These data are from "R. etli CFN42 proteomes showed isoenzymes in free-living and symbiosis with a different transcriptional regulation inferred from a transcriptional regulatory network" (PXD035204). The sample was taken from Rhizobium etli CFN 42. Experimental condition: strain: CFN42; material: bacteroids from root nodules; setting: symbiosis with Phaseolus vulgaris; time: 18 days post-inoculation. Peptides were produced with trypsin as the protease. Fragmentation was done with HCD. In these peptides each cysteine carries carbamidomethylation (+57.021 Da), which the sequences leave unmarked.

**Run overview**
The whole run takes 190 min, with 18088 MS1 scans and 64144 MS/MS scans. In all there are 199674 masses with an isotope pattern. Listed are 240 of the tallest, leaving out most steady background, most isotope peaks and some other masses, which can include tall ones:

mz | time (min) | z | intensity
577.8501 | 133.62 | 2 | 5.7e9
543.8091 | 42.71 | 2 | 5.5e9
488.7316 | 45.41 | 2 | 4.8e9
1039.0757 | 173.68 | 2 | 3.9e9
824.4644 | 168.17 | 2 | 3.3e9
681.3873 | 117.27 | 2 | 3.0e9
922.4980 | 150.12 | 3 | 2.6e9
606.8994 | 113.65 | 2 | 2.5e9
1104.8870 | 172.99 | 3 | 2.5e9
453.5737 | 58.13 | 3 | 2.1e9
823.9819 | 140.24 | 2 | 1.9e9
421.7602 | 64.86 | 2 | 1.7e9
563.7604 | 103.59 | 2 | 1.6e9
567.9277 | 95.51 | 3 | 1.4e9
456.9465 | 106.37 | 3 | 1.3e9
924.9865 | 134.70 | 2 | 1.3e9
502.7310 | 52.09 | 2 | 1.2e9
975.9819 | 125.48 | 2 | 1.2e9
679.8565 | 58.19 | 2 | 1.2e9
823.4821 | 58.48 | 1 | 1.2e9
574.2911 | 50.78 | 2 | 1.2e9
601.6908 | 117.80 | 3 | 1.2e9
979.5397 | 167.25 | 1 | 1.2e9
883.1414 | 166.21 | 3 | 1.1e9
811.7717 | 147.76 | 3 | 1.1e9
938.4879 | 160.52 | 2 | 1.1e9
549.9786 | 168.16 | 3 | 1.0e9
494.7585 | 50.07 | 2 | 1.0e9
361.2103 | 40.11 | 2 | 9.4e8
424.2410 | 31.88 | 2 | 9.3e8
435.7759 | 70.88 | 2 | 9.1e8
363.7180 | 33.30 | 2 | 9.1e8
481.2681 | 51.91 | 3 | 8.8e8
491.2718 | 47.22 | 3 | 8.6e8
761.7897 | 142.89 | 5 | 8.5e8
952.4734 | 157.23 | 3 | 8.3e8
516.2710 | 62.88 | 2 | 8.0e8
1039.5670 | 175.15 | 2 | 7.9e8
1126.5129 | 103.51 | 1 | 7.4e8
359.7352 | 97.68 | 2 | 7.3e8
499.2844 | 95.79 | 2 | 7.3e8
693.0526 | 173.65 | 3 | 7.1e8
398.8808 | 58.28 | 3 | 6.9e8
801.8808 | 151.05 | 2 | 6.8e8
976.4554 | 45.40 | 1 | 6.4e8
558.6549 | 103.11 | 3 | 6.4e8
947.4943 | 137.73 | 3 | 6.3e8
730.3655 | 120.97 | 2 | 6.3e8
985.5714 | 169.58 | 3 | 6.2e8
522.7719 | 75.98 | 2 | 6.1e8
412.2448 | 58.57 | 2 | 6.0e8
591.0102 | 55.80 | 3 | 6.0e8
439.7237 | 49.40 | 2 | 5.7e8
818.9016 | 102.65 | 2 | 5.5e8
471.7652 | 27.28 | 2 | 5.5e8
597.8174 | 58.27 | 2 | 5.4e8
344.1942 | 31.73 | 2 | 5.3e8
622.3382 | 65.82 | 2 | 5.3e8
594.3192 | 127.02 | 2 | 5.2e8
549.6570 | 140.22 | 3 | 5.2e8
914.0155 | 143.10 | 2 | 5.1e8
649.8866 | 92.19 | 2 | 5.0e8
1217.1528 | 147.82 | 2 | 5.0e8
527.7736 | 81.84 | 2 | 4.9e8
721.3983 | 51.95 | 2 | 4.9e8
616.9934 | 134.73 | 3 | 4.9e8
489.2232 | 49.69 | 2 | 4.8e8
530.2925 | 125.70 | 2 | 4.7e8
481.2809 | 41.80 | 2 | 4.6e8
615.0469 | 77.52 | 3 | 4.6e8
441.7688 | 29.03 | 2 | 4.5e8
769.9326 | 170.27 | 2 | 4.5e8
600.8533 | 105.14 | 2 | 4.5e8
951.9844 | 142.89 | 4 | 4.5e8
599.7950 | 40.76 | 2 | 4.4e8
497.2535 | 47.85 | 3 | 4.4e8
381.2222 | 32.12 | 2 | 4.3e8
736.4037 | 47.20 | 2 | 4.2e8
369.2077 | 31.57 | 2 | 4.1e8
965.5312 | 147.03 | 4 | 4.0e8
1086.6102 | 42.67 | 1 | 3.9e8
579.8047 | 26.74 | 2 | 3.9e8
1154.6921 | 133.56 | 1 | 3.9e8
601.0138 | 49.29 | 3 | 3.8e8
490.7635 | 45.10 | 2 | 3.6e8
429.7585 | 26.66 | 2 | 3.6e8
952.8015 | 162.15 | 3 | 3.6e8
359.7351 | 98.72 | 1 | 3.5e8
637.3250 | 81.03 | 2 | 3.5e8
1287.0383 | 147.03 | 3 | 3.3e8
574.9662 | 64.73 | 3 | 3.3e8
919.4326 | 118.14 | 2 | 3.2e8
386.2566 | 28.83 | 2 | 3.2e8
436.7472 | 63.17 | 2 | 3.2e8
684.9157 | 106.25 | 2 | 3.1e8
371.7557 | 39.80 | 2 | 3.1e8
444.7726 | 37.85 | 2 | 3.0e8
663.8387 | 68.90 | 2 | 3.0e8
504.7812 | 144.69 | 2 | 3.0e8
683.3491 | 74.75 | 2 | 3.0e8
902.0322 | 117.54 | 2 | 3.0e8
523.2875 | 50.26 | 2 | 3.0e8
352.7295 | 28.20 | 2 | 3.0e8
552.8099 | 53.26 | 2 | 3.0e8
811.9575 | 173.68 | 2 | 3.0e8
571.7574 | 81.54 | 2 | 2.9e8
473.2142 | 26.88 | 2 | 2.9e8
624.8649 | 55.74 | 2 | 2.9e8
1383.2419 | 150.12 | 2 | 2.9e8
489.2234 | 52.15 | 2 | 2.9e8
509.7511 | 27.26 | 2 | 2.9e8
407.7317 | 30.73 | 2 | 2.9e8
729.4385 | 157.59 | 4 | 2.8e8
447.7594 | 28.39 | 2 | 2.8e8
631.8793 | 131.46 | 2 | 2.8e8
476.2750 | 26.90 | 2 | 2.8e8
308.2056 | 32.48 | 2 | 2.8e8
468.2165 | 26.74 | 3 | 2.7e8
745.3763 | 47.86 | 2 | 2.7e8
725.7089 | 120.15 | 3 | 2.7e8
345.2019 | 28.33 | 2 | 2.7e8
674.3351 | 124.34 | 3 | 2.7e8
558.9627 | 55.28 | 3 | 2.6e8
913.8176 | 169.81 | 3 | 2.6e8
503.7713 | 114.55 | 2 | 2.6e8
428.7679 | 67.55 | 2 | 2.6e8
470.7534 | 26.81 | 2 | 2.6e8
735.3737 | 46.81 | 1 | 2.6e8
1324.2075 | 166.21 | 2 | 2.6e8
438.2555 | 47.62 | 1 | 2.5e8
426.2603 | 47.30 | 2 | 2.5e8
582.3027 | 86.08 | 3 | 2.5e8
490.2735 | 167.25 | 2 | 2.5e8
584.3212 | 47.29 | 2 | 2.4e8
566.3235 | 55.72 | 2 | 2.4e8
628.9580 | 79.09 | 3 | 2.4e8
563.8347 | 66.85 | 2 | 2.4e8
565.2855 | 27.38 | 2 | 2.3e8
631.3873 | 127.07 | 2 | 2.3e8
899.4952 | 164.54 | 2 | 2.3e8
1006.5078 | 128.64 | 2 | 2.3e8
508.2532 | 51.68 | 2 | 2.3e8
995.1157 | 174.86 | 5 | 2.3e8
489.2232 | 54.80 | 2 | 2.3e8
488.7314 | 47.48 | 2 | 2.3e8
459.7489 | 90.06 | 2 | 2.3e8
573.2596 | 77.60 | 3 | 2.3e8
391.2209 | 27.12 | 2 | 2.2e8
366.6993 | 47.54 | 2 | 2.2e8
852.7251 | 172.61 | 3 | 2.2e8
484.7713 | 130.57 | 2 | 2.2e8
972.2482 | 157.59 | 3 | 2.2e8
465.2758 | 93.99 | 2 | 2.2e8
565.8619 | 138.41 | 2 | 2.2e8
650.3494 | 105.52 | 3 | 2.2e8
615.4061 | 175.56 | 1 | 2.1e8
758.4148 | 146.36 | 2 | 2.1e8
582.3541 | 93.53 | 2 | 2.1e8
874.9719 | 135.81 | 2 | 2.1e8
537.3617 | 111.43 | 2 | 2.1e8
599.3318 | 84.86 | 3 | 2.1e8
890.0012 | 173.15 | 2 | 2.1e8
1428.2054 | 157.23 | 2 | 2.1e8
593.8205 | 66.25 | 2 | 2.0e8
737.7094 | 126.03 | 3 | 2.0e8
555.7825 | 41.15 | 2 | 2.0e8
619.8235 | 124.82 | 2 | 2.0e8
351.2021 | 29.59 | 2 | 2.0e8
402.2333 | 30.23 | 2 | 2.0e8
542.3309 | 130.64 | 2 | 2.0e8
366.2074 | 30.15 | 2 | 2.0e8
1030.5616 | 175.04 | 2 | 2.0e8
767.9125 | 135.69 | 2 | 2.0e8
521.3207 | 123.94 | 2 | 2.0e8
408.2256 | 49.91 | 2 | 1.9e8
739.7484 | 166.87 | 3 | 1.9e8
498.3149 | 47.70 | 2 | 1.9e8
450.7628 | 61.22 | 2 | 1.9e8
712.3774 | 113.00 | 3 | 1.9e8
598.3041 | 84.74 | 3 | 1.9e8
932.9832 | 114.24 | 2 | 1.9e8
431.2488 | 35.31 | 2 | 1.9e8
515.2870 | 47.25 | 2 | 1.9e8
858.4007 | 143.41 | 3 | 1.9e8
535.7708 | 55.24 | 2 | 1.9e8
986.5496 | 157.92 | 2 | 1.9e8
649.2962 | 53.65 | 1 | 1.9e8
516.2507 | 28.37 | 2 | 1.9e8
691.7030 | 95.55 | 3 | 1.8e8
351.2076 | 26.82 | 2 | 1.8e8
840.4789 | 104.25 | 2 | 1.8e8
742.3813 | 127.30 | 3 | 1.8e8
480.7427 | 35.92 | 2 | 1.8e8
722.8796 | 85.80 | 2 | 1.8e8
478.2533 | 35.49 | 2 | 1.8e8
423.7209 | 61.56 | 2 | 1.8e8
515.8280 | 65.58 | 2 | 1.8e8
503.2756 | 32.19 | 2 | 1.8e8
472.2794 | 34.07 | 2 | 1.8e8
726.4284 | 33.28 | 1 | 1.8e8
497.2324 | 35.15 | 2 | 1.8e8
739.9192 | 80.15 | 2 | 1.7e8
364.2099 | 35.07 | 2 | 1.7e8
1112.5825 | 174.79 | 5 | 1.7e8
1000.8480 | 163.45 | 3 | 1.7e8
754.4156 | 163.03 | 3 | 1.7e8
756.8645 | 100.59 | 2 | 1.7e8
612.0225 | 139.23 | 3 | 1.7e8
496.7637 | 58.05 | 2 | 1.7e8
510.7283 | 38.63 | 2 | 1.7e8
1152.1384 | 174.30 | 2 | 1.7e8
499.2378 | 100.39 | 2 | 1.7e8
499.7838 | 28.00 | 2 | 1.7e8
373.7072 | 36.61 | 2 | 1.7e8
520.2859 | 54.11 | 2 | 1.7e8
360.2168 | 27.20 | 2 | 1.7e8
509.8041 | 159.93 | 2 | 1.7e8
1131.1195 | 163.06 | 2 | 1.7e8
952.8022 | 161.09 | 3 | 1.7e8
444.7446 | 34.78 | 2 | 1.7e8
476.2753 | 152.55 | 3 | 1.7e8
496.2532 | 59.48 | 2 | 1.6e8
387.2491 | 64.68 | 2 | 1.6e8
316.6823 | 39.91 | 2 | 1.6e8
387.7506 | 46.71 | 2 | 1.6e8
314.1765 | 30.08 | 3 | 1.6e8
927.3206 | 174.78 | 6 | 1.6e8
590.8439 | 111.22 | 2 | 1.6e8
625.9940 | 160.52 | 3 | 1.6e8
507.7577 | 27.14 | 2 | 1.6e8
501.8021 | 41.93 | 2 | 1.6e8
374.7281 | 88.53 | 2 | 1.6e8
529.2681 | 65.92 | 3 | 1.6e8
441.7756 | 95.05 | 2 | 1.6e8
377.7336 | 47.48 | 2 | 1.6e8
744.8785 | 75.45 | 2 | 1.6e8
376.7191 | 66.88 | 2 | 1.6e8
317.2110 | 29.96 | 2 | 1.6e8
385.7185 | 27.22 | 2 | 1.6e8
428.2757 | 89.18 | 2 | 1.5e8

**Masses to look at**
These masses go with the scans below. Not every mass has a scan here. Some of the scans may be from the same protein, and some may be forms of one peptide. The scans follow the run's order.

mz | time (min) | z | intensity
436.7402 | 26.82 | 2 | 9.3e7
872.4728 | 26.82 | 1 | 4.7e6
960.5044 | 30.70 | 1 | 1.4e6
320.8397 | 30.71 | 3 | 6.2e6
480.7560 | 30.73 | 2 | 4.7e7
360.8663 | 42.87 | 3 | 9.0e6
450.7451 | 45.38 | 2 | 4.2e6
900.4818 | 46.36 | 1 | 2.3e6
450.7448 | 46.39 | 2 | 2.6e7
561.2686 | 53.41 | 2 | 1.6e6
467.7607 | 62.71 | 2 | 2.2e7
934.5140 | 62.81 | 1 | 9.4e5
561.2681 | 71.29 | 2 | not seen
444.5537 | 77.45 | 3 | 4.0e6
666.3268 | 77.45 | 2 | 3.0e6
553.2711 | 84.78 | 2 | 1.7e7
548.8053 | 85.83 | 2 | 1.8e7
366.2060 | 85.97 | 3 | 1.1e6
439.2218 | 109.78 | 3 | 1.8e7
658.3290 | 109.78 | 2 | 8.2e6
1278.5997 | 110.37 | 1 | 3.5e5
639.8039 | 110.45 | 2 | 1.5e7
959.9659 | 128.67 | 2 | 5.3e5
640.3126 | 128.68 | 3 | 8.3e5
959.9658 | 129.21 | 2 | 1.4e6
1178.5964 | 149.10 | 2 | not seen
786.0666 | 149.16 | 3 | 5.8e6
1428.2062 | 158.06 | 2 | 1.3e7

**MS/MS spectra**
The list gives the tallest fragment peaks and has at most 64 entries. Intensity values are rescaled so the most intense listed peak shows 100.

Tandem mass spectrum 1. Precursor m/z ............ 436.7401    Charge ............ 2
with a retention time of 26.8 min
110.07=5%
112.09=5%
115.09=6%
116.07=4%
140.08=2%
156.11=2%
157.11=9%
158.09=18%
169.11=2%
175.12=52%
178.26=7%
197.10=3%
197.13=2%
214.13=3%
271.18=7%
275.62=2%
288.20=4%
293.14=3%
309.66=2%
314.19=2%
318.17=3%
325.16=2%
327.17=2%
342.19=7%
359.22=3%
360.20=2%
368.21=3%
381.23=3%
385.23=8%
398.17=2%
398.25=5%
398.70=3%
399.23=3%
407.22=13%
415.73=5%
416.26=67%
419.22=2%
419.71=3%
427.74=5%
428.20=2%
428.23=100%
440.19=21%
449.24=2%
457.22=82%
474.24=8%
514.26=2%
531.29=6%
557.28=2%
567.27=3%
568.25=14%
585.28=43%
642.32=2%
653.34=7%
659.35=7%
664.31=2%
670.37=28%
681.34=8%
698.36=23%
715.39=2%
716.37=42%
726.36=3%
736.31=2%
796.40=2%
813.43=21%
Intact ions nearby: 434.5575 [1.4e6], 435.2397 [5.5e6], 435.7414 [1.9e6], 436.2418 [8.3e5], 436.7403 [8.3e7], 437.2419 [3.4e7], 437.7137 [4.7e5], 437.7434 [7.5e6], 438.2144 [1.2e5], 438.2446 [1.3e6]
Proposed peptides:
* RGQDQLR, probability 99%
From: Protein HflK (hflK, Q2K6H0)
Fragment matches:
ion	m/z
imm R-NH3	112.09
y(1)-H2O	157.11
y(1)-NH3	158.09
y(1)	175.12
b(2)-NH3	197.10
b(2)	214.13
y(2)-NH3	271.18
y(2)	288.20
b(5)^2	293.14
a(3)	314.19
b(3)-NH3	325.16
b(3)	342.19
y(3)-H2O	398.25
y(3)-NH3	399.23
y(3)	416.26
precursor-H2O^2	427.74
precursor-NH3^2	428.23
b(4)-NH3	440.19
b(4)	457.22
y(4)-NH3	514.26
y(4)	531.29
a(5)	557.28
b(5)-H2O	567.27
b(5)-NH3	568.25
b(5)	585.28
y(5)-NH3	642.32
y(5)	659.35
a(6)	670.37
b(6)-NH3	681.34
b(6)	698.36
y(6)	716.37

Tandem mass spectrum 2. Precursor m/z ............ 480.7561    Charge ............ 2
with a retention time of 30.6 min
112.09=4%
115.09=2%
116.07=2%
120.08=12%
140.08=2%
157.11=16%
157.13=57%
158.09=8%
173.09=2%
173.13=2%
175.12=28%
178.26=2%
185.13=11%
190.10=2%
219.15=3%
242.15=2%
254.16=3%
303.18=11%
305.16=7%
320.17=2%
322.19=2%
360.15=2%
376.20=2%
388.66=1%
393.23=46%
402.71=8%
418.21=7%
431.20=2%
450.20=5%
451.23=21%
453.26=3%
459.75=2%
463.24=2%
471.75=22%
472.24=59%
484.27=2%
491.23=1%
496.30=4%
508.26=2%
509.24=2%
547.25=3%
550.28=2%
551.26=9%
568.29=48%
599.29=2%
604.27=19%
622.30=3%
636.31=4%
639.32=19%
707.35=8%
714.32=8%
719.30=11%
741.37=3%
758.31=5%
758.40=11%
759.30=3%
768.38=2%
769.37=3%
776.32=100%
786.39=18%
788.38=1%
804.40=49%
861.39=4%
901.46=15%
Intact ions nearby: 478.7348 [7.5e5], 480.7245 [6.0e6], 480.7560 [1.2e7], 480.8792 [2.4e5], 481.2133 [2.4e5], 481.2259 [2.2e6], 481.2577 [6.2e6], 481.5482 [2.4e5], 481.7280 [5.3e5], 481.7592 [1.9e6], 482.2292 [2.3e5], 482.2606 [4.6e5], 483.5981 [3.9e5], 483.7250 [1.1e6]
Proposed peptides:
* RPAQDAFR, probability 99%
From: Protein HflK (hflK, Q2K6H0)
Fragment matches:
ion	m/z
imm R-NH3	112.09
imm F	120.08
y(1)-H2O	157.11
y(1)-NH3	158.09
y(1)	175.12
b(2)	254.16
y(2)-NH3	305.16
b(6)^2	320.17
y(2)	322.19
y(3)-NH3	376.20
y(3)	393.23
y(7)^2	402.71
b(4)	453.26
precursor-H2O^2	471.75
precursor-NH3^2	472.24
y(4)-NH3	491.23
y(4)	508.26
b(5)-H2O	550.28
b(5)-NH3	551.26
b(5)	568.29
b(6)-NH3	622.30
y(5)	636.31
b(6)	639.32
y(6)	707.35
a(7)	758.40
b(7)-H2O	768.38
b(7)-NH3	769.37
b(7)	786.39
y(7)	804.40

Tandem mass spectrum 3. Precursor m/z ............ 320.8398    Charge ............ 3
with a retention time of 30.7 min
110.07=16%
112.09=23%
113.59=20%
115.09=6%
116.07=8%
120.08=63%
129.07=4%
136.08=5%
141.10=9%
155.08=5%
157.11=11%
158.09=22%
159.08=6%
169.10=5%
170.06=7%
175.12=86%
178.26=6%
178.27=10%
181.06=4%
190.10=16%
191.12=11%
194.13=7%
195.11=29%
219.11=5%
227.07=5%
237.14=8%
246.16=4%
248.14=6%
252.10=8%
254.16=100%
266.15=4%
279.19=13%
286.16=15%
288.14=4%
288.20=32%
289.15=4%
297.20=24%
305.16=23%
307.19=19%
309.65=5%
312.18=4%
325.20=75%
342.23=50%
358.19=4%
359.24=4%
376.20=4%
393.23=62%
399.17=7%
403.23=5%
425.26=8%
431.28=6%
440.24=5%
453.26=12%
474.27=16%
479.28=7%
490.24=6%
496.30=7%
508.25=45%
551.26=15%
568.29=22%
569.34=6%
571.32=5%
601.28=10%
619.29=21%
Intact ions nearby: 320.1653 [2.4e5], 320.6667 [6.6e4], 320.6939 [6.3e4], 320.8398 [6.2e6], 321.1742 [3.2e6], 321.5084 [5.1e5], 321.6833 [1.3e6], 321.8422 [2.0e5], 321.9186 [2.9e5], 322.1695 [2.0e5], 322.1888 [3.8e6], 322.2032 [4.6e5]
Same neutral mass as scan 2, in a different charge state and at about the same time. Shared peaks include scan 2's b(2), b(4), b(5), y(1), y(3) and y(4).
Proposed peptides:
* RPAQDAFR, probability 99%
From: Protein HflK (hflK, Q2K6H0)
Fragment matches:
ion	m/z
imm R-NH3	112.09
imm F	120.08
int(PA-CO)	141.10
y(1)-H2O	157.11
y(1)-NH3	158.09
int(PA)	169.10
y(1)	175.12
int(AF-CO)	191.12
int(AF)	219.11
b(2)-NH3	237.14
b(2)	254.16
a(3)	297.20
y(2)-NH3	305.16
b(3)-H2O	307.19
y(5)-H2O^2	309.65
b(3)	325.20
y(3)-NH3	376.20
y(3)	393.23
a(4)	425.26
b(4)	453.26
y(4)-H2O	490.24
y(4)	508.25
b(5)-NH3	551.26
b(5)	568.29
y(5)-NH3	619.29

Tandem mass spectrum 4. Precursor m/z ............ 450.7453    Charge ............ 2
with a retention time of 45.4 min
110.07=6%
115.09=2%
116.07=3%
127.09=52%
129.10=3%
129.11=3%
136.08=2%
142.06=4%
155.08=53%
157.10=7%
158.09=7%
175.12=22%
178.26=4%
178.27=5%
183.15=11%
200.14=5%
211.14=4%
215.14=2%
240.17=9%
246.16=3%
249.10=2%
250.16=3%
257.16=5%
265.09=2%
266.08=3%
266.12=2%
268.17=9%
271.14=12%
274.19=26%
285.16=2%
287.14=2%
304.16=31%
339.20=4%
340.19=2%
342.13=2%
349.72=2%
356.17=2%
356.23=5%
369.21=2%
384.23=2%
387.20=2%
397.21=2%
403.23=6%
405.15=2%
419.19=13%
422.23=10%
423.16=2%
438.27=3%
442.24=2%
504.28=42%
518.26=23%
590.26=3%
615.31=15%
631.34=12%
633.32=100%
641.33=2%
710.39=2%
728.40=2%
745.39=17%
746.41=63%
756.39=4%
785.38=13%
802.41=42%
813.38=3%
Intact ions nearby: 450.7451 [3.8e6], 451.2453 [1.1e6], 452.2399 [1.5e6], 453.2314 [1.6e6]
Proposed peptides:
* GPIETEVR, probability 99%
From: Protein HflK (hflK, Q2K6H0)
Fragment matches:
ion	m/z
a(2)	127.09
b(2)	155.08
y(1)-NH3	158.09
y(1)	175.12
int(PI-CO)	183.15
int(PI)	211.14
a(3)	240.17
b(3)-H2O	250.16
y(2)-NH3	257.16
b(3)	268.17
y(2)	274.19
int(PIE)	340.19
a(4)	369.21
b(4)	397.21
y(3)	403.23
y(7)^2	422.23
precursor-NH3^2	442.24
y(4)	504.28
y(5)-H2O	615.31
y(5)	633.32
y(6)-H2O	728.40
y(6)	746.41
Likely interfering peptide: VGNLVDER, charge 2, m/z 451.24; its peaks: b(2) 157.10, b(3) 271.14, y(2) 304.16, b(4) 384.23, y(3) 419.19, y(4) 518.26, y(5) 631.34, y(6) 745.39, y(7) 802.41

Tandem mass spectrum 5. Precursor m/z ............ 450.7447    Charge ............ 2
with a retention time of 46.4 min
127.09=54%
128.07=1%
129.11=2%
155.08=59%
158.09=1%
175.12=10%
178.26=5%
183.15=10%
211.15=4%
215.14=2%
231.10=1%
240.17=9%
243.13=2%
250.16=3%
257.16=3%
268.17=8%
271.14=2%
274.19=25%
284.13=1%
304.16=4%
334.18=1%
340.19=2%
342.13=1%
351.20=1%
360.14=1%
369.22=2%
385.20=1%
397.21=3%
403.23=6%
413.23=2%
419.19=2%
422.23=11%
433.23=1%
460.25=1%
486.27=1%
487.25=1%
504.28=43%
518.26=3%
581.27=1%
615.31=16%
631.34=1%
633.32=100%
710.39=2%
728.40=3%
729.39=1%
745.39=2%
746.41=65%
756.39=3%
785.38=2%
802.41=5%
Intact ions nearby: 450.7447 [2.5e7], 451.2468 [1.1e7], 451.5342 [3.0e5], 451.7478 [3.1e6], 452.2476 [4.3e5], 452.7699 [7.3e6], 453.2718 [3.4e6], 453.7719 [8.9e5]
Same precursor as scan 4. Shared peaks include scan 4's b(4), y(1), y(2), y(3), y(4), y(5), y(6) and y(7)^2.
Proposed peptides:
* GPIETEVR, probability 99%
From: Protein HflK (hflK, Q2K6H0)
Fragment matches:
ion	m/z
a(2)	127.09
b(2)	155.08
y(1)-NH3	158.09
y(1)	175.12
int(PI-CO)	183.15
int(PI)	211.15
int(IE-CO)	215.14
int(ET)	231.10
a(3)	240.17
int(IE)	243.13
b(3)-H2O	250.16
y(2)-NH3	257.16
b(3)	268.17
y(2)	274.19
int(PIE)	340.19
int(ETE-H2O)	342.13
int(ETE)	360.14
a(4)	369.22
b(4)	397.21
y(3)	403.23
y(7)-H2O^2	413.23
y(7)^2	422.23
y(4)-H2O	486.27
y(4)-NH3	487.25
y(4)	504.28
y(5)-H2O	615.31
y(5)	633.32
y(6)-H2O	728.40
y(6)-NH3	729.39
y(6)	746.41

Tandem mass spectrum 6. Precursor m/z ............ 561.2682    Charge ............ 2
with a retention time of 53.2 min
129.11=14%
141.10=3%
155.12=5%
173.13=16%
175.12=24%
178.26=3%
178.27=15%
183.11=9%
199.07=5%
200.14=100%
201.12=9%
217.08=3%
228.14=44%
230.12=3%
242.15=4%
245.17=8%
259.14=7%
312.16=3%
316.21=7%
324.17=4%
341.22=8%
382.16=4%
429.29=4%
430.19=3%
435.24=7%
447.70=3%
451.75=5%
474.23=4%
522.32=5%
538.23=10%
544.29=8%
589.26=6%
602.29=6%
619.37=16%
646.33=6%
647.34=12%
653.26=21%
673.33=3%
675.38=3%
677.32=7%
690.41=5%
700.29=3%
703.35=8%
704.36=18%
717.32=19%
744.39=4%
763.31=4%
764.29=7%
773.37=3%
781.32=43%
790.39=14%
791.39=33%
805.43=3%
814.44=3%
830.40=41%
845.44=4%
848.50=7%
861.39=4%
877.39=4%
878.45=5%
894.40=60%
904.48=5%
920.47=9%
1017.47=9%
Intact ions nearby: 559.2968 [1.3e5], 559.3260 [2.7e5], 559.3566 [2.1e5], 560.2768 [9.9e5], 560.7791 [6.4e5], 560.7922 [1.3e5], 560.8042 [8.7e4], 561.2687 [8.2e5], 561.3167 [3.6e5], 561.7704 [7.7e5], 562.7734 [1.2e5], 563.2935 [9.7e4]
Proposed peptides:
* NIIQDTM[+15.9949]DR, probability 99%
From: Protein HflK (hflK, Q2K6H0)
Fragment matches:
ion	m/z
y(1)	175.12
int(DT-H2O)	199.07
a(2)	200.14
int(DT)	217.08
b(2)	228.14
int(IQ)	242.15
b(3)	341.22
y(6)-H2O^2	382.16
y(7)^2	447.70
y(4)-CH4SO	474.23
y(4)	538.23
y(5)-CH4SO	589.26
y(5)	653.26
y(6)-CH4SO	717.32
y(6)-H2O	763.31
y(6)-NH3	764.29
y(6)	781.32
y(7)-CH4SO	830.40
y(7)	894.40
Likely interfering peptide: SLDDAPPHIR, charge 2, m/z 560.79; its peaks: b(2) 201.12, y(4) 522.32, y(5) 619.37, y(6) 690.41, y(7) 805.43, y(8) 920.47

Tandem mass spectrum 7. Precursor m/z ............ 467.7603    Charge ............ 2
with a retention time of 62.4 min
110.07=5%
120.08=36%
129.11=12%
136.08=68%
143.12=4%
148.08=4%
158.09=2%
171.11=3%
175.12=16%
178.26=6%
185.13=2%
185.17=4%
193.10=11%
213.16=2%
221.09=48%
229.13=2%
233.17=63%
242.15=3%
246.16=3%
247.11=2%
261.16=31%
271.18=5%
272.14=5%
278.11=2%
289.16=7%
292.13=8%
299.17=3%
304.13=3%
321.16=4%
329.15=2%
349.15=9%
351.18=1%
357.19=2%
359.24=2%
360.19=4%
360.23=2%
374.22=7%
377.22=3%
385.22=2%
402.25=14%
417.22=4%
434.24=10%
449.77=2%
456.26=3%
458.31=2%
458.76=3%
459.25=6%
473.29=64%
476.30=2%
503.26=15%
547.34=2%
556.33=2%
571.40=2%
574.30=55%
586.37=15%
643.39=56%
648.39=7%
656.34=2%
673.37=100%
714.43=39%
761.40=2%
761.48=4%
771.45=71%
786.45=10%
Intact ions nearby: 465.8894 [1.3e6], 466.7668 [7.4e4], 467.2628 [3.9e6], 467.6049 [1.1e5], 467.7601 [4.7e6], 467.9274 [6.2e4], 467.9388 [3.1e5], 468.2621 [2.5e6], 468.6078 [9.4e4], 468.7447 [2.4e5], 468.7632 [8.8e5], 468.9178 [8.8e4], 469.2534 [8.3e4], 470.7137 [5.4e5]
Proposed peptides:
* YGAGIAINR, probability 99%
From: Protein HflK (hflK, Q2K6H0)
Fragment matches:
ion	m/z
imm Y	136.08
int(GI-CO)	143.12
y(1)-NH3	158.09
int(GI)	171.11
y(1)	175.12
int(IA)	185.13
a(2)	193.10
b(2)	221.09
int(AGI)	242.15
y(2)-NH3	272.14
y(2)	289.16
b(3)	292.13
int(AIN)	299.17
a(4)	321.16
b(4)	349.15
y(3)-NH3	385.22
y(3)	402.25
y(4)-NH3	456.26
precursor-H2O^2	458.76
precursor-NH3^2	459.25
y(4)	473.29
y(5)	586.37
y(6)	643.39
y(7)	714.43
y(8)	771.45
Likely interfering peptide: FLVAEQAR, charge 2, m/z 467.26; its peaks: y(2) 246.16, b(2) 261.16, b(3) 360.23, y(3) 374.22, y(4) 503.26, y(5) 574.30, y(6) 673.37, y(7) 786.45

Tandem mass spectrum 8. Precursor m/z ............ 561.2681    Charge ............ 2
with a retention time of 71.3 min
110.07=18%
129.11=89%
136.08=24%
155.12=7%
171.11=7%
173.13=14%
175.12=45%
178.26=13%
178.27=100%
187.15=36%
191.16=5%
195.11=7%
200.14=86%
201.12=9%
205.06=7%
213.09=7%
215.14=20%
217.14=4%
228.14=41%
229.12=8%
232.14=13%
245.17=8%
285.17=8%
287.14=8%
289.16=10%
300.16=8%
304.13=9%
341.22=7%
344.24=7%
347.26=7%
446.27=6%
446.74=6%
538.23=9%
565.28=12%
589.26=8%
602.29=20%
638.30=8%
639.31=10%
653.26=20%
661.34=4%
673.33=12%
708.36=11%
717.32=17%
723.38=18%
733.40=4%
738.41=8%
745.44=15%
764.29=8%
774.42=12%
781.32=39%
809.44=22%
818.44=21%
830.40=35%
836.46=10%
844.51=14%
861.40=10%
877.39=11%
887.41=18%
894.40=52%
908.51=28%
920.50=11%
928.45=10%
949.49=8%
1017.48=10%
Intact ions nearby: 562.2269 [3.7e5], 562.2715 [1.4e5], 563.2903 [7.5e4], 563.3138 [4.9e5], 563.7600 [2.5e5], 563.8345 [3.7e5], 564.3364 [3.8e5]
Same precursor as scan 6, but 18 min later. The peaks in common include scan 6's b(2), b(3), y(1), y(4), y(5), y(6) and y(7).
Proposed peptides:
* NIIQDTM[+15.9949]DR, probability 99%
From: Protein HflK (hflK, Q2K6H0)
Fragment matches:
ion	m/z
y(1)	175.12
a(2)	200.14
b(2)	228.14
b(3)	341.22
y(4)	538.23
y(5)-CH4SO	589.26
y(5)	653.26
y(6)-CH4SO	717.32
y(6)-NH3	764.29
y(6)	781.32
y(7)-CH4SO	830.40
y(7)	894.40

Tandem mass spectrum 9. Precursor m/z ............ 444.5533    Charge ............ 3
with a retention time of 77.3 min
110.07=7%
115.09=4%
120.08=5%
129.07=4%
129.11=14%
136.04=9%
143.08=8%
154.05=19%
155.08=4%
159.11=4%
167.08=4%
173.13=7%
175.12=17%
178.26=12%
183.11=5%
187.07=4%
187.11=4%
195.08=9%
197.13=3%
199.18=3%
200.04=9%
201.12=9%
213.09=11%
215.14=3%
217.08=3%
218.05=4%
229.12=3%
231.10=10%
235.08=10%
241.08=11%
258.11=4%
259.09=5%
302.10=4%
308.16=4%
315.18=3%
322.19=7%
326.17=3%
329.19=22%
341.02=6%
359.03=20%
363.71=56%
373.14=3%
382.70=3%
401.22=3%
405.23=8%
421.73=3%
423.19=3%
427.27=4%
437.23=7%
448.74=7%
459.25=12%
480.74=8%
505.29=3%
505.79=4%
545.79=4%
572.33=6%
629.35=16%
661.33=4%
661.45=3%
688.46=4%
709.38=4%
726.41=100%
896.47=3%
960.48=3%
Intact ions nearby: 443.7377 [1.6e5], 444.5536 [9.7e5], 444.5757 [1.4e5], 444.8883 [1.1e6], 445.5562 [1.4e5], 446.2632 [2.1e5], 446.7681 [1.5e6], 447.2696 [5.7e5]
Proposed peptides:
* EEISM[+15.9949]PGLHFR, probability 99%
From: Protein HflK (hflK, Q2K6H0)
Fragment matches:
ion	m/z
imm H	110.07
imm F	120.08
int(PG)	155.08
int(IS-CO)	173.13
y(1)	175.12
int(IS-H2O)	183.11
int(IS)	201.12
a(2)	231.10
int(SM[+15.9949])	235.08
b(2)-H2O	241.08
b(2)	259.09
y(5)^2	315.18
y(2)	322.19
y(6)^2	363.71
y(7)-CH4SO^2	405.23
y(7)^2	437.23
y(8)-CH4SO^2	448.74
y(3)	459.25
y(8)^2	480.74
y(4)	572.33
y(5)	629.35
y(6)-NH3	709.38
y(6)	726.41
y(8)-CH4SO	896.47
y(8)	960.48

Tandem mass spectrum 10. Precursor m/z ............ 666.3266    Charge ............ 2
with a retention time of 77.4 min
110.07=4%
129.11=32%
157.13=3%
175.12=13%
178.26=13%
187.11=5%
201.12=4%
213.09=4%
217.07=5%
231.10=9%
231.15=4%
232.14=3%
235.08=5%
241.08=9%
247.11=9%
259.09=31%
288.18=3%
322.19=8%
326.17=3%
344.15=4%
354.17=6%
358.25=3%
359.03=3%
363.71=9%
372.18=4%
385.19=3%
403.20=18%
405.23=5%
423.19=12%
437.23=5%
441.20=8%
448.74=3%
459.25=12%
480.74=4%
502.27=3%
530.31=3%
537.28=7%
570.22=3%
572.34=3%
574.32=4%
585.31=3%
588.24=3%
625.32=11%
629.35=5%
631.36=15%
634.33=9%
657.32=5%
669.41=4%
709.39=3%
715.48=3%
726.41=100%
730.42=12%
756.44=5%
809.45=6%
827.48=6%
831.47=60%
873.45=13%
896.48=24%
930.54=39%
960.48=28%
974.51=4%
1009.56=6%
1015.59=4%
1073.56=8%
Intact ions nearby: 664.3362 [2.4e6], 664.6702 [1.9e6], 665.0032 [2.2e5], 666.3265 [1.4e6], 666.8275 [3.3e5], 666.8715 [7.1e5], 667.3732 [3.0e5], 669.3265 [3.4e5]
Same neutral mass as scan 9, in a different charge state and at about the same time. Recurring here: scan 9's y(3), y(4), y(5), y(6), y(6)^2, y(7)^2, y(8) and y(8)^2.
Proposed peptides:
* EEISM[+15.9949]PGLHFR, probability 99%
From: Protein HflK (hflK, Q2K6H0)
Fragment matches:
ion	m/z
imm H	110.07
y(1)	175.12
int(IS)	201.12
int(SM[+15.9949]-H2O)	217.07
a(2)	231.10
int(SM[+15.9949])	235.08
b(2)-H2O	241.08
b(2)	259.09
y(2)	322.19
b(3)-H2O	354.17
y(6)^2	363.71
b(3)	372.18
y(7)-CH4SO^2	405.23
y(7)^2	437.23
b(4)-H2O	441.20
y(8)-CH4SO^2	448.74
y(3)	459.25
y(8)^2	480.74
y(9)^2	537.28
y(4)	572.34
b(5)-H2O	588.24
y(5)	629.35
precursor-CH4SO^2	634.33
precursor-H2O^2	657.32
y(6)-NH3	709.39
y(6)	726.41
y(7)-CH4SO	809.45
y(7)	873.45
y(8)-CH4SO	896.48
y(8)	960.48
y(9)-CH4SO	1009.56
y(9)	1073.56

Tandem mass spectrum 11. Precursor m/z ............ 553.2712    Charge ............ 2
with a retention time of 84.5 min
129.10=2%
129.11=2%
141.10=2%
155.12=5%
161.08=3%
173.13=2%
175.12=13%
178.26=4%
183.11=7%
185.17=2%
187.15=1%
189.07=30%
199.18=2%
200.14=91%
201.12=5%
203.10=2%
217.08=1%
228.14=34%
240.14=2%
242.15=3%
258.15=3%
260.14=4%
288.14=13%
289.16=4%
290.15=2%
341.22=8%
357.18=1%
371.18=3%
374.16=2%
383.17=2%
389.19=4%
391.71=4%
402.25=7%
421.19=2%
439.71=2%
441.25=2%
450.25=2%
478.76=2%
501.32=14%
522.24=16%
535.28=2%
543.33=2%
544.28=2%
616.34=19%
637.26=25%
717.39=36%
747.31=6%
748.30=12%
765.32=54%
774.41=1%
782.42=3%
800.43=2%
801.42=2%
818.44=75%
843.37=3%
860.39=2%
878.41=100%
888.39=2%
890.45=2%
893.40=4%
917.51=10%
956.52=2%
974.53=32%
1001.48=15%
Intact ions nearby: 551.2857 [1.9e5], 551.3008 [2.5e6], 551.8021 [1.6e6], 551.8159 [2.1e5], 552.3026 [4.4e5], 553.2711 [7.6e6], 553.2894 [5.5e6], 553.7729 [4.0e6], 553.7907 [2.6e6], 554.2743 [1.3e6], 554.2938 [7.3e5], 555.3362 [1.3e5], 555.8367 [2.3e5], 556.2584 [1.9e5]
Against scan 8, the neutral mass is about 15.99 Da lighter. The peaks in common include scan 8's b(2), b(3) and y(1). Moved by the same mass: that scan's y(4) to 522.24, y(5) to 637.26, y(6) to 765.32, y(7) to 878.41.
Proposed peptides:
* NIIQDTMDR, probability 99%
From: Protein HflK (hflK, Q2K6H0)
Fragment matches:
ion	m/z
y(1)	175.12
a(2)	200.14
int(DT)	217.08
b(2)	228.14
int(IQ)	242.15
y(2)	290.15
b(3)	341.22
int(IQD)	357.18
y(6)-H2O^2	374.16
y(6)^2	383.17
y(3)	421.19
y(7)^2	439.71
y(4)	522.24
y(5)	637.26
y(6)-H2O	747.31
y(6)-NH3	748.30
y(6)	765.32
y(7)-H2O	860.39
y(7)	878.41
Likely interfering peptide: MGVTTDVLNR, charge 2, m/z 553.29; its peaks: b(2) 189.07, b(3) 288.14, y(2) 289.16, b(4) 389.19, y(3) 402.25, y(4) 501.32, y(5) 616.34, y(6) 717.39, y(7) 818.44, y(8) 917.51, y(9) 974.53

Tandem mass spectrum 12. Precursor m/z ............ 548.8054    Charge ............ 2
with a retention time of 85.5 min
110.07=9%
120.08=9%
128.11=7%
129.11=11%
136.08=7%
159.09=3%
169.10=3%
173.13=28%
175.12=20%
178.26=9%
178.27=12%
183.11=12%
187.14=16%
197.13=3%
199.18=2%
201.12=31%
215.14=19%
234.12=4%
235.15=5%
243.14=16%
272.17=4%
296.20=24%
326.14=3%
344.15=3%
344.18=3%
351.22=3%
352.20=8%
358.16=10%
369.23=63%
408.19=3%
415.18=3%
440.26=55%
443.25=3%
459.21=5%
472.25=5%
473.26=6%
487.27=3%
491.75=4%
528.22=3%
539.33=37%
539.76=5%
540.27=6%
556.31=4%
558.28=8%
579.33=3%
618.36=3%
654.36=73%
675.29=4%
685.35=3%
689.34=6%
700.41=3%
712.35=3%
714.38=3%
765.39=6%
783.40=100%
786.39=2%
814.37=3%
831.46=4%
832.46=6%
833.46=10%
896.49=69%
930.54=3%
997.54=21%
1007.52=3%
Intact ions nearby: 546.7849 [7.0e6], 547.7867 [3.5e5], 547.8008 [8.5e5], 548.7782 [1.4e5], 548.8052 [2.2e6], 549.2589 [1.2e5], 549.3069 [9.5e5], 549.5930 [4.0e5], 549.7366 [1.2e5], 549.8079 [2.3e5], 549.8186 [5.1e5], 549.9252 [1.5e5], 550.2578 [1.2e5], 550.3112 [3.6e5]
Proposed peptides:
* VTIEDVAPPR, probability 99%
From: Protein HflK (hflK, Q2K6H0)
Fragment matches:
ion	m/z
int(AP)	169.10
a(2)	173.13
y(1)	175.12
b(2)-H2O	183.11
int(TI-CO)	187.14
int(TI-H2O)	197.13
b(2)	201.12
int(TI)	215.14
int(IE)	243.14
y(2)	272.17
b(3)-H2O	296.20
int(EDV-H2O)	326.14
int(EDV)	344.15
int(TIE)	344.18
y(3)-H2O	351.22
y(3)-NH3	352.20
int(IED)	358.16
y(3)	369.23
int(EDVA)	415.18
y(4)	440.26
b(4)	443.25
int(TIED)	459.21
y(5)	539.33
b(5)-H2O	540.27
b(5)	558.28
y(6)	654.36
y(7)-H2O	765.39
y(7)	783.40
y(8)	896.49
y(9)	997.54

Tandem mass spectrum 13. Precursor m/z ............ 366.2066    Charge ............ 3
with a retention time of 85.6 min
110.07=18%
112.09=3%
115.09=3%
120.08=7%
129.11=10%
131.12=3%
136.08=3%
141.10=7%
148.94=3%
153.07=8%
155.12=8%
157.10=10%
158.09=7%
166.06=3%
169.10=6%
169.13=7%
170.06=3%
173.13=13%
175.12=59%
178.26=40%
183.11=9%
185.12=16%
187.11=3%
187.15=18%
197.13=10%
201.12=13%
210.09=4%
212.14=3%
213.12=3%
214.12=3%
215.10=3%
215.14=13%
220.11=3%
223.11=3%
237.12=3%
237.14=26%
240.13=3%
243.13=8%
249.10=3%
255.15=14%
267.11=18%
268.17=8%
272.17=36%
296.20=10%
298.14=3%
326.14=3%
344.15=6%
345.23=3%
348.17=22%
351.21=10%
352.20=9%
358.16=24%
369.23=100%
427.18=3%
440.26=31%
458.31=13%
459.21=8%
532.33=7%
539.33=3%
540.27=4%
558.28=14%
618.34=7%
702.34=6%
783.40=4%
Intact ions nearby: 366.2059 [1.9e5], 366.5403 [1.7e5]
The same neutral mass as scan 12, in a different charge state and at about the same time. The peaks in common include scan 12's b(2), b(5), y(1), y(2), y(3), y(4), y(5) and y(7).
Proposed peptides:
* VTIEDVAPPR, probability 99%
From: Protein HflK (hflK, Q2K6H0)
Fragment matches:
ion	m/z
imm R-NH3	112.09
int(AP-CO)	141.10
y(1)-NH3	158.09
int(AP)	169.10
a(2)	173.13
y(1)	175.12
b(2)-H2O	183.11
y(3)^2	185.12
int(DV-CO)	187.11
int(TI-CO)	187.15
int(TI-H2O)	197.13
b(2)	201.12
int(DV)	215.10
int(TI)	215.14
int(IE)	243.13
y(2)-NH3	255.15
int(VAP)	268.17
y(2)	272.17
b(3)-H2O	296.20
int(EDV-H2O)	326.14
int(EDV)	344.15
y(3)-H2O	351.21
y(3)-NH3	352.20
int(IED)	358.16
y(3)	369.23
y(4)	440.26
int(TIED)	459.21
y(5)	539.33
b(5)-H2O	540.27
b(5)	558.28
y(7)	783.40

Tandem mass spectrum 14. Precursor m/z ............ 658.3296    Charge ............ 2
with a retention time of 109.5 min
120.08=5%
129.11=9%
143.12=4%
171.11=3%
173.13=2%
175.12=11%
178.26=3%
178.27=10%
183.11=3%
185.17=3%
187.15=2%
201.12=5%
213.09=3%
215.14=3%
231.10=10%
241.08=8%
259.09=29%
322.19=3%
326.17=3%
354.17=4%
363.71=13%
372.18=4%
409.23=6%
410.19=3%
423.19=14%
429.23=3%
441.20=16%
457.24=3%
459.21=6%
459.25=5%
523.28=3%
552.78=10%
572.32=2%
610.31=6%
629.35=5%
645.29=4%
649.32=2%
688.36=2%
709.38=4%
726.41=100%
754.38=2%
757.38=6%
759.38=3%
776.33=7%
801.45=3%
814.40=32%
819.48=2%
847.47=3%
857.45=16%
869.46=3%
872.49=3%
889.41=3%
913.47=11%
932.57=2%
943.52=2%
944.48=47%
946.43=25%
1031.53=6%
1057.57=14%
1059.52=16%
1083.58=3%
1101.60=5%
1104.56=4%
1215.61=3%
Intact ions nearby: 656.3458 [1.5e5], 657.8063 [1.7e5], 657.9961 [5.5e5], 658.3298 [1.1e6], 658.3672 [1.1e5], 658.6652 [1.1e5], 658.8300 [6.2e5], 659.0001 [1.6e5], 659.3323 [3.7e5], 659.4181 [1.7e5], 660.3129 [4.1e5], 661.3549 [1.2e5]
Relative to scan 9, the neutral mass is about 15.99 Da lighter. Shared peaks include that scan's b(2), y(1), y(2), y(3), y(5), y(6) and y(6)^2. Shifted by that mass, divided by the ion's charge: scan 9's y(7)^2 to 429.23, y(8) to 944.48.
Proposed peptides:
* EEISMPGLHFR, probability 99%
From: Protein HflK (hflK, Q2K6H0)
Fragment matches:
ion	m/z
imm F	120.08
int(GL-CO)	143.12
int(GL)	171.11
int(IS-CO)	173.13
y(1)	175.12
int(IS-H2O)	183.11
int(IS)	201.12
a(2)	231.10
b(2)-H2O	241.08
b(2)	259.09
y(2)	322.19
b(3)-H2O	354.17
y(6)^2	363.71
b(3)	372.18
y(7)^2	429.23
b(4)-H2O	441.20
b(4)	459.21
y(3)	459.25
y(5)	629.35
precursor-H2O^2	649.32
y(6)-NH3	709.38
y(6)	726.41
y(7)	857.45
y(8)	944.48
y(9)	1057.57
Likely interfering peptide: ERTEEMLGLVGFSNPHR, charge 3, m/z 658.00; its peaks: y(3) 409.23, y(4) 523.28, y(5) 610.31, b(5) 645.29, y(6) 757.38, b(6) 776.33, y(7) 814.40, b(7) 889.41, y(8) 913.47, b(8) 946.43, b(9) 1059.52, y(10) 1083.58, b(11) 1215.61

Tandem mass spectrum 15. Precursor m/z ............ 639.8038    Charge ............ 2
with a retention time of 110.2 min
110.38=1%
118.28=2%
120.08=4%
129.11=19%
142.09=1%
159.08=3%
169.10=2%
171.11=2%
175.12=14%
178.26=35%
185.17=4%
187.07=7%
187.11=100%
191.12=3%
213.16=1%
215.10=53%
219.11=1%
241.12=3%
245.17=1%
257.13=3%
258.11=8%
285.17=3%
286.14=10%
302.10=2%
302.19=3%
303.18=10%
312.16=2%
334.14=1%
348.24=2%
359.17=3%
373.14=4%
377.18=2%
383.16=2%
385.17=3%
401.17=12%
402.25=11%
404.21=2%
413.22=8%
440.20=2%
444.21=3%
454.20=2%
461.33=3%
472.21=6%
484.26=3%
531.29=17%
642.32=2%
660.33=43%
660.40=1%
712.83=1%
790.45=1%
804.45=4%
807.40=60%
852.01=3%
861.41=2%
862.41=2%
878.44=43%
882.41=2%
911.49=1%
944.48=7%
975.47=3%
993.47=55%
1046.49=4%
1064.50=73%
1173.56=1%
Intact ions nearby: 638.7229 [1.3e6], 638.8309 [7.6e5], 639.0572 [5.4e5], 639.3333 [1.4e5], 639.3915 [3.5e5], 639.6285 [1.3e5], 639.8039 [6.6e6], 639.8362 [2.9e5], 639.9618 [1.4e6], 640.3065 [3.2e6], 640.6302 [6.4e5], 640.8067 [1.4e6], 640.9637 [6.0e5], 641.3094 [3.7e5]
Proposed peptides:
* DVADAFEEVQR, probability 99%
From: Protein HflK (hflK, Q2K6H0)
Fragment matches:
ion	m/z
imm F	120.08
int(AD-CO)	159.08
int(VA)	171.11
y(1)	175.12
int(AD)	187.07
a(2)	187.11
int(AF-CO)	191.12
b(2)	215.10
int(AF)	219.11
int(ADA)	258.11
b(3)	286.14
y(2)	303.18
int(DAF)	334.14
b(4)-H2O	383.16
b(4)	401.17
y(3)	402.25
y(6)^2	404.21
a(5)	444.21
b(5)-H2O	454.20
b(5)	472.21
y(4)	531.29
y(5)-H2O	642.32
y(5)	660.33
y(6)	807.40
y(7)-NH3	861.41
y(7)	878.44
y(8)	993.47
y(9)-H2O	1046.49
y(9)	1064.50

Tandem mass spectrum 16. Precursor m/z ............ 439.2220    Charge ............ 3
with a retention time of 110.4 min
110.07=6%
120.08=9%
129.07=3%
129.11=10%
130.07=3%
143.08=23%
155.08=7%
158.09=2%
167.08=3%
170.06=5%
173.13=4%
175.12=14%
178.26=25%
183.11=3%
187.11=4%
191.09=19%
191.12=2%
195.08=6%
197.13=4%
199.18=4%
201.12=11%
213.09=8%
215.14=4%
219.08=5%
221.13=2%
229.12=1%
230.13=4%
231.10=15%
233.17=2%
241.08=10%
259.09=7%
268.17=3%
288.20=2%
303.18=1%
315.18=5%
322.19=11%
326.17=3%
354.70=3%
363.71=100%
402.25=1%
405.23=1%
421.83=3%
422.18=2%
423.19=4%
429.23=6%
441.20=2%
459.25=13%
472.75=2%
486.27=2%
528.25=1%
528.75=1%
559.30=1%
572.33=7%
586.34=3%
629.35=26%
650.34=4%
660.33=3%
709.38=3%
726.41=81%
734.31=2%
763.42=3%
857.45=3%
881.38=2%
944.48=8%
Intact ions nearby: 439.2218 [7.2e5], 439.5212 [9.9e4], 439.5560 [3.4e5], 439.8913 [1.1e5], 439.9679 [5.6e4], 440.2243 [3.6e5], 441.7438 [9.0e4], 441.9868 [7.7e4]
Same neutral mass as scan 14, in a different charge state. Shared peaks include scan 14's y(2), y(3), y(5), y(6), y(6)^2, y(7), y(7)^2 and y(8).
Proposed peptides:
* EEISMPGLHFR, probability 99%
From: Protein HflK (hflK, Q2K6H0)
Fragment matches:
ion	m/z
imm H	110.07
imm F	120.08
int(PG)	155.08
y(1)-NH3	158.09
int(IS-CO)	173.13
y(1)	175.12
int(IS-H2O)	183.11
int(SM-CO)	191.09
int(IS)	201.12
int(SM)	219.08
y(3)^2	230.13
a(2)	231.10
b(2)-H2O	241.08
b(2)	259.09
int(PGL)	268.17
y(5)^2	315.18
y(2)	322.19
y(6)^2	363.71
int(PGLH)	405.23
y(7)^2	429.23
b(4)-H2O	441.20
y(3)	459.25
y(8)^2	472.75
y(4)	572.33
y(5)	629.35
y(6)-NH3	709.38
y(6)	726.41
y(7)	857.45
y(8)	944.48

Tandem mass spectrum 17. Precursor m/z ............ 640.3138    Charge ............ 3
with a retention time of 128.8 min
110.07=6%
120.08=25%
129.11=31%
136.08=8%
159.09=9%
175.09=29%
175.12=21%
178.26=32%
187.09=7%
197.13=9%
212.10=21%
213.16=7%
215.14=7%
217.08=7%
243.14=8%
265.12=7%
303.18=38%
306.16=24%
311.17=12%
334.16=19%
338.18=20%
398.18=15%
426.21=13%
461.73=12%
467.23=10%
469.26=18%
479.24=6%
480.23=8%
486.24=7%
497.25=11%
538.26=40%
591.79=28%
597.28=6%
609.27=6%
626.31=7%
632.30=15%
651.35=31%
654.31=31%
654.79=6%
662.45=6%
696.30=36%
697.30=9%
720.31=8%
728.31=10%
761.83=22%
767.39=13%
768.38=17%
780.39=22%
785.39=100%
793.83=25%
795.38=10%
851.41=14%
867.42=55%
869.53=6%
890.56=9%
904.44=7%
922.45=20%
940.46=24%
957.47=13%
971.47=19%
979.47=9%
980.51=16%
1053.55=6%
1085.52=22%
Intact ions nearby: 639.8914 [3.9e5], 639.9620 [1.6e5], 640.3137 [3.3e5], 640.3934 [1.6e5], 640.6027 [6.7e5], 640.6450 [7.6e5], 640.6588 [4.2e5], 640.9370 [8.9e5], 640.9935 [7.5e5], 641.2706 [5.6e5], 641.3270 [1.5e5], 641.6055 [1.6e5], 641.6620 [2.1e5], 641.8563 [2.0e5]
Proposed peptides:
* LENPAETLQQVSESAM[+15.9949]R, probability 90%
From: Protein HflK (hflK, Q2K6H0)
Fragment matches:
ion	m/z
y(1)	175.12
a(2)	215.14
b(2)	243.14
y(7)^2	398.18
y(4)	480.23
y(5)	609.27
y(6)-CH4SO	632.30
b(6)	654.31
y(6)	696.30
y(7)	795.38
b(8)-NH3	851.41
b(9)-NH3	979.47

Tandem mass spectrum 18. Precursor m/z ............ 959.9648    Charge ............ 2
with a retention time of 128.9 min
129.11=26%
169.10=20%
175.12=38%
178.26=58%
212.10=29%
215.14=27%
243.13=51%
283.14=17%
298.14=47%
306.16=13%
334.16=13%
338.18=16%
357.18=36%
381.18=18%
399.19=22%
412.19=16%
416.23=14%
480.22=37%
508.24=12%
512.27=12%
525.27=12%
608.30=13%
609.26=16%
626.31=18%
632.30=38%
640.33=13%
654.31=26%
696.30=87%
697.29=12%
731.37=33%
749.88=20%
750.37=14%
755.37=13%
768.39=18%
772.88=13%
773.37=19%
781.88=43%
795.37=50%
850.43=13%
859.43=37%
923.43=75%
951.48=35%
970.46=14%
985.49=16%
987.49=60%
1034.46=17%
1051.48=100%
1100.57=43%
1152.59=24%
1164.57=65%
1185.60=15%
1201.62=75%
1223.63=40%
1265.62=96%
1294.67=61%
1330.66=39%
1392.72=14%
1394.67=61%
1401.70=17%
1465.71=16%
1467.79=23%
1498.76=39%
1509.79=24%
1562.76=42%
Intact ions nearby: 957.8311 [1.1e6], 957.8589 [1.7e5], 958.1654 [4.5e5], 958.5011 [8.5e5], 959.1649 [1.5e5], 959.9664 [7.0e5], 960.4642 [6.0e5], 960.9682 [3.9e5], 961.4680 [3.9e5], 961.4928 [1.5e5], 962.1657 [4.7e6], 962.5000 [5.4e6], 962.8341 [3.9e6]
The same neutral mass as scan 17, in a different charge state and at about the same time. Shared peaks include scan 17's b(2), b(6), y(1), y(4), y(5), y(6) and y(7).
Proposed peptides:
* LENPAETLQQVSESAM[+15.9949]R, probability 99%
From: Protein HflK (hflK, Q2K6H0)
Fragment matches:
ion	m/z
int(PA)	169.10
y(1)	175.12
int(NP)	212.10
a(2)	215.14
b(2)	243.13
int(NPA)	283.14
int(PAE)	298.14
b(3)	357.18
int(PAET)	399.19
int(ENPA)	412.19
y(4)-CH4SO	416.23
y(4)	480.22
b(5)-NH3	508.24
int(PAETL)	512.27
b(5)	525.27
y(5)	609.26
y(6)-CH4SO	632.30
int(PAETLQ)	640.33
b(6)	654.31
y(6)	696.30
y(7)-CH4SO	731.37
y(14)-CH4SO^2	749.88
b(7)	755.37
y(14)-H2O^2	772.88
y(14)-NH3^2	773.37
y(14)^2	781.88
y(7)	795.37
b(8)-H2O	850.43
y(8)-CH4SO	859.43
y(8)	923.43
y(9)-CH4SO	987.49
y(9)-NH3	1034.46
y(9)	1051.48
y(10)-CH4SO	1100.57
y(10)	1164.57
y(11)-CH4SO	1201.62
b(11)	1223.63
y(11)	1265.62
y(12)-CH4SO	1330.66
y(12)	1394.67
y(13)-CH4SO	1401.70
y(13)	1465.71
y(14)-CH4SO	1498.76
y(14)	1562.76

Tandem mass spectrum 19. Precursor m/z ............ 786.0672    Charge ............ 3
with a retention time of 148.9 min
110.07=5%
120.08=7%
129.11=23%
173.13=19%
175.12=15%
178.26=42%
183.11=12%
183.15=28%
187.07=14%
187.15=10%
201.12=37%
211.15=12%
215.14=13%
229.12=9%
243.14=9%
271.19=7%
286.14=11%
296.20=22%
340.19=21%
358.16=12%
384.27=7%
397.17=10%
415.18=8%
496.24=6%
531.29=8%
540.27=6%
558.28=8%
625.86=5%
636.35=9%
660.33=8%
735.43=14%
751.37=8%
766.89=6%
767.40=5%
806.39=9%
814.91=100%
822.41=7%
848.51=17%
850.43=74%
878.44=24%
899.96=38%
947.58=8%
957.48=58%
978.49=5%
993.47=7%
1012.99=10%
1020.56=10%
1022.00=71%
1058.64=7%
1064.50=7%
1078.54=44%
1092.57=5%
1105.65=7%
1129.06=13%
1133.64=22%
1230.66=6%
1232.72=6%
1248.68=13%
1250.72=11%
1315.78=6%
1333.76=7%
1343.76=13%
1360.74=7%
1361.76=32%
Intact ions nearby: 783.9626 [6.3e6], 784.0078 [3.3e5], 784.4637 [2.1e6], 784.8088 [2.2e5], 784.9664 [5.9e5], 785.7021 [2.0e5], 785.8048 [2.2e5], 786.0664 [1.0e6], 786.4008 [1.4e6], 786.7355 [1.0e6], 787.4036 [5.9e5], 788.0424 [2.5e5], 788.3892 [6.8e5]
Against scan 15, the neutral mass is about 1077.59 Da heavier. Recurring here: that scan's y(1), y(4), y(5), y(7), y(8) and y(9).
Proposed peptides:
* VTIEDVAPPRDVADAFEEVQR, probability 99%
From: Protein HflK (hflK, Q2K6H0)
Fragment matches:
ion	m/z
imm F	120.08
a(2)	173.13
y(1)	175.12
b(2)-H2O	183.11
int(AD)	187.07
int(TI-CO)	187.15
b(2)	201.12
int(TI)	215.14
int(EV)	229.12
int(IE)	243.14
int(DVA)	286.14
b(3)-H2O	296.20
int(IED)	358.16
int(EDVA)	415.18
y(4)	531.29
b(5)-H2O	540.27
b(5)	558.28
y(5)	660.33
b(15)-NH3^2	766.89
y(14)-NH3^2	806.39
y(14)^2	814.91
y(15)^2	850.43
y(7)	878.44
y(16)^2	899.96
y(17)^2	957.48
y(8)	993.47
y(18)-H2O^2	1012.99
y(18)^2	1022.00
y(9)	1064.50
y(19)^2	1078.54
y(20)^2	1129.06

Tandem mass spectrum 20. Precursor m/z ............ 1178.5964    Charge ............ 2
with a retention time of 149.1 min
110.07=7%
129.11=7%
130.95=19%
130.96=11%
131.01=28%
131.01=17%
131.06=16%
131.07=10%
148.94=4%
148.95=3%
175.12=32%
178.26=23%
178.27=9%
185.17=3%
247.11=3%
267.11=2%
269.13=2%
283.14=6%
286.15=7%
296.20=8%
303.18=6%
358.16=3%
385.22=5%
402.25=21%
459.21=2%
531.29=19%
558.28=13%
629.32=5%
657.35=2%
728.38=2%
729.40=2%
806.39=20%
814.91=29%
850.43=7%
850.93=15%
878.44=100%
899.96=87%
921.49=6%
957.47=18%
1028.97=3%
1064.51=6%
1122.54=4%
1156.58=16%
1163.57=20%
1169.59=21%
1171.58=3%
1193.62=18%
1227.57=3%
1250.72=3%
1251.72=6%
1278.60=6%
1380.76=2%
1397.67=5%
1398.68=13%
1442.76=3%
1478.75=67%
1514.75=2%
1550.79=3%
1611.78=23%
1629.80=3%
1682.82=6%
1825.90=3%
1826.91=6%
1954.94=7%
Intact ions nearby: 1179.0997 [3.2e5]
Same neutral mass as scan 19, at another charge and at about the same time. Shared peaks include scan 19's y(1), y(4), y(7), y(9), y(14)^2, y(15)^2, y(16)^2 and y(17)^2.
Proposed peptides:
* VTIEDVAPPRDVADAFEEVQR, probability 99%
From: Protein HflK (hflK, Q2K6H0)
Fragment matches:
ion	m/z
y(1)	175.12
y(2)-NH3	286.15
b(3)-H2O	296.20
y(2)	303.18
int(IED)	358.16
y(3)-NH3	385.22
y(3)	402.25
int(TIED)	459.21
y(4)	531.29
b(5)	558.28
b(6)	657.35
b(7)	728.38
y(14)-NH3^2	806.39
y(14)^2	814.91
y(15)^2	850.43
y(7)	878.44
y(16)^2	899.96
y(17)^2	957.47
y(9)	1064.51
y(10)	1163.57
precursor-H2O^2	1169.59
b(11)	1193.62
y(11)	1278.60
b(14)	1478.75
y(14)-NH3	1611.78
y(15)-NH3	1682.82
b(17)	1825.90
b(17) iso1	1826.91
b(18)	1954.94

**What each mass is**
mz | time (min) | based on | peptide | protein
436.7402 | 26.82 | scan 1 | RGQDQLR | hflK
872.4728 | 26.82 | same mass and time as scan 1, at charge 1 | RGQDQLR | hflK
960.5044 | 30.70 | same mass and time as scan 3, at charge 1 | RPAQDAFR | hflK
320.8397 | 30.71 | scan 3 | RPAQDAFR | hflK
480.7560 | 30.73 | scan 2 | RPAQDAFR | hflK
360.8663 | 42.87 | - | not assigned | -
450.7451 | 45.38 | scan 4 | GPIETEVR | hflK
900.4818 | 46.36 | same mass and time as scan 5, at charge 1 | GPIETEVR | hflK
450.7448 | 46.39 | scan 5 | GPIETEVR | hflK
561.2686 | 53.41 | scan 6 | NIIQDTM[+15.9949]DR | hflK
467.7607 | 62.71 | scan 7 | YGAGIAINR | hflK
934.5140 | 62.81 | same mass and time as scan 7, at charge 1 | YGAGIAINR | hflK
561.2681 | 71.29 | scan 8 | NIIQDTM[+15.9949]DR | hflK
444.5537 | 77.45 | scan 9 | EEISM[+15.9949]PGLHFR | hflK
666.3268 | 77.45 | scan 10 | EEISM[+15.9949]PGLHFR | hflK
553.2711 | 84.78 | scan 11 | NIIQDTMDR | hflK
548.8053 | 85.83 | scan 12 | VTIEDVAPPR | hflK
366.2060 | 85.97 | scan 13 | VTIEDVAPPR | hflK
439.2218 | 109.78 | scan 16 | EEISMPGLHFR | hflK
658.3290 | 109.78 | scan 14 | EEISMPGLHFR | hflK
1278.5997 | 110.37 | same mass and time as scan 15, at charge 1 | DVADAFEEVQR | hflK
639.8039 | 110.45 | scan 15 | DVADAFEEVQR | hflK
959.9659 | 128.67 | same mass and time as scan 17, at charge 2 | LENPAETLQQVSESAM[+15.9949]R | hflK
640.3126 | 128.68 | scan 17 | LENPAETLQQVSESAM[+15.9949]R | hflK
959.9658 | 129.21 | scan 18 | LENPAETLQQVSESAM[+15.9949]R | hflK
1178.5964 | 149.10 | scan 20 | VTIEDVAPPRDVADAFEEVQR | hflK
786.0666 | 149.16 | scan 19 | VTIEDVAPPRDVADAFEEVQR | hflK
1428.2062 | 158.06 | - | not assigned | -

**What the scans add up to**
- Scans 1, 2, 3, 4, 5, 6, 7, 8, 9, 10, 11, 12, 13, 14, 15, 16, 17, 18, 19 and 20: 10 peptides of Protein HflK (hflK, Q2K6H0). These scans cover residues 46-52, 99-109, 169-185, 191-198 and 202-248 of its 362 residues.